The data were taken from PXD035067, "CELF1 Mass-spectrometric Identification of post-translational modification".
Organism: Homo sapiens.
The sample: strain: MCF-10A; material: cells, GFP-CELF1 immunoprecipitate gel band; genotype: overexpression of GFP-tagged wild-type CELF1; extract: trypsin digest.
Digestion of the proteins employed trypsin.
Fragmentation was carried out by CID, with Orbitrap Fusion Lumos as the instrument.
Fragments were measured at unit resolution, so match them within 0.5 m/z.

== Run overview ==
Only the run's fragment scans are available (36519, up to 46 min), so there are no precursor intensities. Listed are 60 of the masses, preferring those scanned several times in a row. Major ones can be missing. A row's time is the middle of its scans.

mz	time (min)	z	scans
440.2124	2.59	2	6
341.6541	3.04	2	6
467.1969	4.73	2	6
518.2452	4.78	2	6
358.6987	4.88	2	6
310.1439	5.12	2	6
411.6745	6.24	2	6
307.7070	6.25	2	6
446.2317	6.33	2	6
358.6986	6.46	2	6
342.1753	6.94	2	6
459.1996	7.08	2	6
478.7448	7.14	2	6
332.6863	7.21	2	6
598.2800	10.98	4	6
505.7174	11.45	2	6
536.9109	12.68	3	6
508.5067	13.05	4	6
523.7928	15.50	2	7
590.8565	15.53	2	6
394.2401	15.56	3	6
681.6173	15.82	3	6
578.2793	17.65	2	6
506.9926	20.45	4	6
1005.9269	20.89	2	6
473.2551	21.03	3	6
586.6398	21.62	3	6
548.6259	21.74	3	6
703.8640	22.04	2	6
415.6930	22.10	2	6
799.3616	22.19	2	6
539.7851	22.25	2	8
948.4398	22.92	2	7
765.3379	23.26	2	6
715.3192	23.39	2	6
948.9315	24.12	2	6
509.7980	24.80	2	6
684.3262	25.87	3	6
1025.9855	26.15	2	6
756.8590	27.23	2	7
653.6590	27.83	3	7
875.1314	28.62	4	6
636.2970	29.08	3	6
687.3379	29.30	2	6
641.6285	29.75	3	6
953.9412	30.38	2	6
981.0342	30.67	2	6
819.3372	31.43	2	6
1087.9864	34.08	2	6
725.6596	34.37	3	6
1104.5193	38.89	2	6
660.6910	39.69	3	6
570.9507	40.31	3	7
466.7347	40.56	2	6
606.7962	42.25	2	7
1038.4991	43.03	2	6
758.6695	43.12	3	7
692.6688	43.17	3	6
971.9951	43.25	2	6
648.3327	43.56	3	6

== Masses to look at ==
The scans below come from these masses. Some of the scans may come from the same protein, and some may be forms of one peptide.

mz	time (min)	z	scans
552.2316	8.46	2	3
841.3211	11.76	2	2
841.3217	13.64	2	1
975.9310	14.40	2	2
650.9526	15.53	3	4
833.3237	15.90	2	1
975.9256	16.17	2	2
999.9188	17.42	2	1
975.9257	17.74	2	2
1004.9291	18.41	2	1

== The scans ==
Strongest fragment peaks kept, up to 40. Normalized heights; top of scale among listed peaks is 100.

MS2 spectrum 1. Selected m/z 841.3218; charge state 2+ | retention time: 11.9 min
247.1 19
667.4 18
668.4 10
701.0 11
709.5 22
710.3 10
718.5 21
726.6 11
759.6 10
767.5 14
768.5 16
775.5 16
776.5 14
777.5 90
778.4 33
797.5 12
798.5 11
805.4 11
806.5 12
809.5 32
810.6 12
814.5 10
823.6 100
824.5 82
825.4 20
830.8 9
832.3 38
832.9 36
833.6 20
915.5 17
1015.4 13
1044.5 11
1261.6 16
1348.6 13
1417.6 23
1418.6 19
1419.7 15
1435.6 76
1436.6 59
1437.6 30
Annotation: 247.1 (y2) | 667.4 (b6) | 668.4 (b6 M+1) | 718.5 (b13++) | 768.5 (b7) | 832.3 (prec-H2O++) | 915.5 (b8) | 1015.4 (y9) | 1044.5 (b9) | 1261.6 (b11) | 1348.6 (b12) | 1417.6 (b13-H2O) | 1435.6 (b13) | 1436.6 (b13 M+1)
Candidate peptides:
1) AMHQAQTM(ox)EGC(cam)SSPM | 0.99
Source protein: CUGBP Elav-like family member 1 (CELF1, Q92879)

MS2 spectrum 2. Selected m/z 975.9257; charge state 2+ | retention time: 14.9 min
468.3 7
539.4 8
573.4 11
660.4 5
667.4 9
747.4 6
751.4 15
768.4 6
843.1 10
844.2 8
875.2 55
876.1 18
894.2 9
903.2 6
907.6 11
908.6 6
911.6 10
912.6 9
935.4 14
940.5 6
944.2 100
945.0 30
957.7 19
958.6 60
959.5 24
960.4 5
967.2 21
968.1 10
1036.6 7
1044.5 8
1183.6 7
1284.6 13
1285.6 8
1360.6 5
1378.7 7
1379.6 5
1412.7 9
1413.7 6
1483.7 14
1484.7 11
Compared with scan 1, the neutral mass is about 269.21 Da heavier. Recurring here: that scan's b6, b7 and b9. Shifted by that mass: scan 1's y9 to 1284.6 (y12 here).
Annotation: 468.3 (b4) | 539.4 (b5) | 573.4 (y5) | 660.4 (y6) | 667.4 (b6) | 747.4 (y7) | 751.4 (b7-NH3) | 768.4 (b7) | 875.2 (y16++) | 903.2 (b17++) | 907.6 (y9) | 908.6 (y9 M+1) | 940.5 (y17++) | 967.2 (prec-H2O++) | 1036.6 (y10) | 1044.5 (b9) | 1183.6 (y11) | 1284.6 (y12) | 1285.6 (y12 M+1) | 1360.6 (b13-H2O) | 1378.7 (b13) | 1379.6 (b13 M+1) | 1412.7 (y13) | 1413.7 (y13 M+1) | 1483.7 (y14) | 1484.7 (y14 M+1)
Candidate peptides:
1) AMHQAQTM(ox)EGCSSPMVVK | 0.99
Source protein: CUGBP Elav-like family member 1 (CELF1, Q92879)

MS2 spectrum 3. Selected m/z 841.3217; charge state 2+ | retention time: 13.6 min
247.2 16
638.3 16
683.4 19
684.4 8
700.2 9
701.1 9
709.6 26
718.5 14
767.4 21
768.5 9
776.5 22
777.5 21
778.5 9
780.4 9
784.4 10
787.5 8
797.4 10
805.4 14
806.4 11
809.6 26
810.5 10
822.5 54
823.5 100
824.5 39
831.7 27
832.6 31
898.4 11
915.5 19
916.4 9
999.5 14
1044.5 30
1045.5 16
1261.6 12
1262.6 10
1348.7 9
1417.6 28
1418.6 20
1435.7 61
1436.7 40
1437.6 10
The same precursor as scan 1, but 2 min later. A modification may sit on another residue here, which would move the fragments between the two sites. The peaks in common include that scan's b8, b9, b11, b12, b13, b13++ and y2.
Annotation: 247.2 (y2) | 638.3 (y6) | 683.4 (b6) | 684.4 (b6 M+1) | 718.5 (b13++) | 767.4 (y7) | 768.5 (y7 M+1) | 784.4 (b7) | 832.6 (prec-H2O++) | 898.4 (y8) | 915.5 (b8) | 916.4 (b8 M+1) | 999.5 (y9) | 1044.5 (b9) | 1045.5 (b9 M+1) | 1261.6 (b11) | 1262.6 (b11 M+1) | 1348.7 (b12) | 1417.6 (b13-H2O) | 1435.7 (b13) | 1436.7 (b13 M+1)
Candidate peptides:
1) AM(ox)HQAQTMEGC(cam)SSPM | 0.98
Source protein: CUGBP Elav-like family member 1 (CELF1, Q92879)

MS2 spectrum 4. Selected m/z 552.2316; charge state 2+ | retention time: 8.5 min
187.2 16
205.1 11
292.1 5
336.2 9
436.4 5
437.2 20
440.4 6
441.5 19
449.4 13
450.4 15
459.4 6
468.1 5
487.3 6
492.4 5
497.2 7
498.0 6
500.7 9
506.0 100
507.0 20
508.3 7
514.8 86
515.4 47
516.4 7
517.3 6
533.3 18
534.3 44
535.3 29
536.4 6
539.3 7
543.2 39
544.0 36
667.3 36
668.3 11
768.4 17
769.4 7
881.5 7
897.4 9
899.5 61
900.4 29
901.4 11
Against scan 1, the neutral mass is about 578.18 Da lighter. Shared peaks include that scan's b6 and b7. Shifted by that mass: that scan's y9 to 437.2 (y4 here).
Annotation: 187.2 (y2-H2O) | 205.1 (y2) | 336.2 (y3) | 437.2 (y4) | 450.4 (b8++ or b4-H2O) | 468.1 (b4) | 514.8 (b9++) | 539.3 (b5) | 543.2 (prec-H2O++) | 667.3 (b6) | 668.3 (b6 M+1) | 768.4 (b7) | 769.4 (b7 M+1) | 881.5 (b8-H2O) | 899.5 (b8) | 900.4 (b8 M+1) | 901.4 (y8)
Candidate peptides:
1) AMHQAQTMEG | 0.99
Source protein: CUGBP Elav-like family member 1 (CELF1, Q92879)

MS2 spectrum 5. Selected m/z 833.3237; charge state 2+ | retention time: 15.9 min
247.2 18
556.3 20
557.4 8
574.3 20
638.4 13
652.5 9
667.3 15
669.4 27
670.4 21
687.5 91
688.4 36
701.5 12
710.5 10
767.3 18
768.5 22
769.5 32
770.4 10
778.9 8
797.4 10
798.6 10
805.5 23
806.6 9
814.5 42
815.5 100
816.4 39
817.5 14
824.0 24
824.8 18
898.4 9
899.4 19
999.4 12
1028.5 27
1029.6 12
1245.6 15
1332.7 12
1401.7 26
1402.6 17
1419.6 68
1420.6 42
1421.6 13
Compared with scan 3, the neutral mass is about 16.00 Da lighter. The peaks in common include that scan's y2, y6, y7, y8 and y9. Moved by the same mass: that scan's b6 to 667.3, b7 to 768.5, b8 to 899.4, b9 to 1028.5, b11 to 1245.6.
Annotation: 247.2 (y2) | 638.4 (y6) | 667.3 (b6) | 710.5 (b13++) | 767.3 (y7) | 768.5 (b7) | 898.4 (y8) | 899.4 (b8) | 999.4 (y9) | 1028.5 (b9) | 1029.6 (b9 M+1) | 1245.6 (b11) | 1332.7 (b12) | 1401.7 (b13-H2O) | 1419.6 (b13) | 1420.6 (b13 M+1)
Candidate peptides:
1) AMHQAQTMEGC(cam)SSPM | 0.99
Source protein: CUGBP Elav-like family member 1 (CELF1, Q92879)

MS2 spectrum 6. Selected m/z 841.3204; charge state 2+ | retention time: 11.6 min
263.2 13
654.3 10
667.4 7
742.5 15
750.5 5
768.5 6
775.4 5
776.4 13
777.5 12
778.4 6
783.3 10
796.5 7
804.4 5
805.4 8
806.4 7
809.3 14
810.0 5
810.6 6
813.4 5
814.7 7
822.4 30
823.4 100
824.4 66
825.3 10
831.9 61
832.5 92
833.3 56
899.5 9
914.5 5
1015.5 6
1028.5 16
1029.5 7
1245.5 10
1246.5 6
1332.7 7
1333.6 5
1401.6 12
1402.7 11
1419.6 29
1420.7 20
The same precursor as scan 1 and at about the same time. A modification may sit on another residue here, which would move the fragments between the two sites. Shared peaks include scan 1's b6, b7 and y9.
Annotation: 263.2 (y2) | 654.3 (y6) | 667.4 (b6) | 750.5 (b7-H2O) | 768.5 (b7) | 783.3 (y7) | 832.5 (prec-H2O++) | 899.5 (b8) | 914.5 (y8) | 1015.5 (y9) | 1028.5 (b9) | 1029.5 (b9 M+1) | 1245.5 (b11) | 1246.5 (b11 M+1) | 1332.7 (b12) | 1333.6 (b12 M+1) | 1401.6 (b13-H2O) | 1402.7 (b13-H2O M+1) | 1419.6 (b13) | 1420.7 (b13 M+1)
Candidate peptides:
1) AMHQAQTMEGC(cam)SSPM(ox) | 0.98
Source protein: CUGBP Elav-like family member 1 (CELF1, Q92879)

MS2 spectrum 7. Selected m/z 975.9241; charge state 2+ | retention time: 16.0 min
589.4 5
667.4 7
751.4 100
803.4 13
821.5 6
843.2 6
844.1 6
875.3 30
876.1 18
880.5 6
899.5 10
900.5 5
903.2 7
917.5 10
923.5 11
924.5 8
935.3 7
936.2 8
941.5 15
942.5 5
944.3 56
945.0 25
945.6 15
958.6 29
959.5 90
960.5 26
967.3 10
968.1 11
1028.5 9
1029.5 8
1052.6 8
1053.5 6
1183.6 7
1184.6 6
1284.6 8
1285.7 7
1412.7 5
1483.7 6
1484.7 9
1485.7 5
Same precursor as scan 2. A modification may sit on another residue here, which would move the fragments between the two sites. The peaks in common include scan 2's b6, y11, y12, y13, y14 and y16++.
Annotation: 589.4 (y5) | 667.4 (b6) | 751.4 (b7-NH3) | 875.3 (y16++) | 899.5 (b8) | 900.5 (b8 M+1) | 923.5 (y9) | 1028.5 (b9) | 1052.6 (y10) | 1053.5 (y10 M+1) | 1183.6 (y11) | 1184.6 (y11 M+1) | 1284.6 (y12) | 1285.7 (y12 M+1) | 1412.7 (y13) | 1483.7 (y14)
Candidate peptides:
1) AMHQAQTMEGCSSPM(ox)VVK | 0.99
Source protein: CUGBP Elav-like family member 1 (CELF1, Q92879)

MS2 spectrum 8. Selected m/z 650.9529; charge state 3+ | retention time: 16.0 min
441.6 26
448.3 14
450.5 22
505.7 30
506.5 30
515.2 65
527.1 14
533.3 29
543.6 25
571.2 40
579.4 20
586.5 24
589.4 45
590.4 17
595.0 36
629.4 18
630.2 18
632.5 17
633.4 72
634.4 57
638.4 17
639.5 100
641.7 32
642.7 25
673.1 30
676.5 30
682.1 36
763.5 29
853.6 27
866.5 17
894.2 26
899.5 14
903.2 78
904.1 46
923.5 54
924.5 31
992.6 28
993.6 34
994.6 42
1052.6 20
The same neutral mass as scan 7, in a different charge state and at about the same time. The peaks in common include scan 7's b8, y5, y9 and y10.
Annotation: 450.5 (b8++) | 515.2 (b9++) | 527.1 (y10++) | 543.6 (b10++) | 589.4 (y5) | 590.4 (y5 M+1) | 595.0 (b11++) | 629.4 (b12-H2O++) | 638.4 (b12++) | 673.1 (b13-H2O++) | 676.5 (y6) | 682.1 (b13++) | 763.5 (y7) | 853.6 (b16++) | 866.5 (y8) | 899.5 (b8) | 903.2 (b17++) | 923.5 (y9) | 924.5 (y9 M+1) | 1052.6 (y10)
Candidate peptides:
1) AMHQAQTMEGCSSPM(ox)VVK | 0.99
Source protein: CUGBP Elav-like family member 1 (CELF1, Q92879)

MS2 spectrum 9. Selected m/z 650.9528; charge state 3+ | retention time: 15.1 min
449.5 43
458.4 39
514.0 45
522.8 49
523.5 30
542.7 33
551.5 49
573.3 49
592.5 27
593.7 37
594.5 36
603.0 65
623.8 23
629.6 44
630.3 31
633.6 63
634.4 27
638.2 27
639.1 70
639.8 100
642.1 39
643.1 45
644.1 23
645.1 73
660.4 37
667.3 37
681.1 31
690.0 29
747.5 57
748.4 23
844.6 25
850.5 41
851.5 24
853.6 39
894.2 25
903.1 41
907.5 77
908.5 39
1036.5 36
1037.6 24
The same neutral mass as scan 2, at another charge and at about the same time. Shared peaks include that scan's b6, b17++, y5, y6, y7, y9 and y10.
Annotation: 458.4 (b8++) | 522.8 (b9++) | 551.5 (b10++) | 573.3 (y5) | 592.5 (y11++) | 603.0 (b11++) | 643.1 (y12++) | 645.1 (prec-H2O+++) | 660.4 (y6) | 667.3 (b6) | 690.0 (b13++) | 747.5 (y7) | 748.4 (y7 M+1) | 844.6 (b16-H2O++) | 850.5 (y8) | 851.5 (y8 M+1) | 853.6 (b16++) | 894.2 (b17-H2O++) | 903.1 (b17++) | 907.5 (y9) | 908.5 (y9 M+1) | 1036.5 (y10) | 1037.6 (y10 M+1)
Candidate peptides:
1) AMHQAQTM(ox)EGCSSPMVVK | 0.85
2) AM(ox)HQAQTMEGCSSPMVVK | 0.15
The peaks do not settle the modification site.
Source protein: CUGBP Elav-like family member 1 (CELF1, Q92879)

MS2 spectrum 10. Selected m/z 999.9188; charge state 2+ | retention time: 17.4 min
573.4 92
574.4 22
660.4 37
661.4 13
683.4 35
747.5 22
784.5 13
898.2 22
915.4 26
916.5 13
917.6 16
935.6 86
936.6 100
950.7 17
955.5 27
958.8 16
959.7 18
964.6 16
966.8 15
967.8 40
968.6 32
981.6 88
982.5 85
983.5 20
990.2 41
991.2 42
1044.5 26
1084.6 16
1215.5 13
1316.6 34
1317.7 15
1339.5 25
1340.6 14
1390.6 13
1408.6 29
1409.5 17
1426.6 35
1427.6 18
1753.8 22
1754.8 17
Against scan 2, the neutral mass is about 47.99 Da heavier. Shared peaks include scan 2's b9, y5, y6 and y7. Moved by the same mass, divided by the ion's charge: that scan's b13 to 1426.6, y9 to 955.5, y10 to 1084.6, y17++ to 964.6.
Annotation: 573.4 (y5) | 574.4 (y5 M+1) | 660.4 (y6) | 661.4 (y6 M+1) | 683.4 (b6) | 747.5 (y7) | 784.5 (b7) | 915.4 (b8) | 916.5 (b8 M+1) | 955.5 (y9) | 964.6 (y17++) | 991.2 (prec-H2O++) | 1044.5 (b9) | 1084.6 (y10) | 1215.5 (y11) | 1316.6 (y12) | 1317.7 (y12 M+1) | 1339.5 (b12) | 1340.6 (b12 M+1) | 1408.6 (b13-H2O) | 1426.6 (b13) | 1427.6 (b13 M+1) | 1753.8 (b16) | 1754.8 (b16 M+1)
Candidate peptides:
1) AM(ox)HQAQTMEGC(triox)SSPMVVK | 0.90
Source protein: CUGBP Elav-like family member 1 (CELF1, Q92879)

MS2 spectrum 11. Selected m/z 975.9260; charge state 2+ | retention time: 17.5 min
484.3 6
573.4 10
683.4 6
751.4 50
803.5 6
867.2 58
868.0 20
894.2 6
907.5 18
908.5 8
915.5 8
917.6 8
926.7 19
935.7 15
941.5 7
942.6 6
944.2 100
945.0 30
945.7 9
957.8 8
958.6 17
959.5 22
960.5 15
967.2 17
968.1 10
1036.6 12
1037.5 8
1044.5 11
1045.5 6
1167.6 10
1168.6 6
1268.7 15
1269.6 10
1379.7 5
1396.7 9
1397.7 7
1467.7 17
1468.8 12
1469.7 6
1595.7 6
The same precursor as scan 2, but 3 min later. A modification may sit on another residue here, which would move the fragments between the two sites. The peaks in common include scan 2's b9, y5, y9 and y10.
Annotation: 484.3 (b4) | 573.4 (y5) | 683.4 (b6) | 867.2 (y16++) | 907.5 (y9) | 908.5 (y9 M+1) | 915.5 (b8) | 967.2 (prec-H2O++) | 1036.6 (y10) | 1037.5 (y10 M+1) | 1044.5 (b9) | 1045.5 (b9 M+1) | 1167.6 (y11) | 1168.6 (y11 M+1) | 1268.7 (y12) | 1269.6 (y12 M+1) | 1379.7 (y13-NH3) | 1396.7 (y13) | 1397.7 (y13 M+1) | 1467.7 (y14) | 1468.8 (y14 M+1) | 1595.7 (y15)
Candidate peptides:
1) AM(ox)HQAQTMEGCSSPMVVK | 0.99
Source protein: CUGBP Elav-like family member 1 (CELF1, Q92879)

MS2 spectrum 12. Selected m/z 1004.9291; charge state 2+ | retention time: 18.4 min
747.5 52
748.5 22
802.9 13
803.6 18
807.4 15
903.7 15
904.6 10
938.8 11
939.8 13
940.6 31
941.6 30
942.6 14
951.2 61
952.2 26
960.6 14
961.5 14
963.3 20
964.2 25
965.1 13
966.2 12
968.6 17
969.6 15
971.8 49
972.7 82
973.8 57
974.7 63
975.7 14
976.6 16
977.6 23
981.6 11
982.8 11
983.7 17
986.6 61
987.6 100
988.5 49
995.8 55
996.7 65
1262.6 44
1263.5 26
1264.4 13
Annotation: no assignments
Candidate peptides: none found

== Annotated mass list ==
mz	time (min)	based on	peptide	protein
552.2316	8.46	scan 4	AMHQAQTMEG	CELF1
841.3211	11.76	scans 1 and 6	AMHQAQTM(ox)EGC(cam)SSPM	CELF1
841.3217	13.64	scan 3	AM(ox)HQAQTMEGC(cam)SSPM	CELF1
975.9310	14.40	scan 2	AMHQAQTM(ox)EGCSSPMVVK	CELF1
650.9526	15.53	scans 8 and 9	AMHQAQTMEGCSSPM(ox)VVK	CELF1
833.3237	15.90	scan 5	AMHQAQTMEGC(cam)SSPM	CELF1
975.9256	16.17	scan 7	AMHQAQTMEGCSSPM(ox)VVK	CELF1
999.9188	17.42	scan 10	AM(ox)HQAQTMEGC(triox)SSPMVVK	CELF1
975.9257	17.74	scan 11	AM(ox)HQAQTMEGCSSPMVVK	CELF1
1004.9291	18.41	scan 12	not assigned	-

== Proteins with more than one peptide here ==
- Scans 1, 2, 3, 4, 5, 6, 7, 8, 9, 10 and 11: 3 peptides of CUGBP Elav-like family member 1 (CELF1, Q92879). These scans cover residues 167-184 of its 486 residues.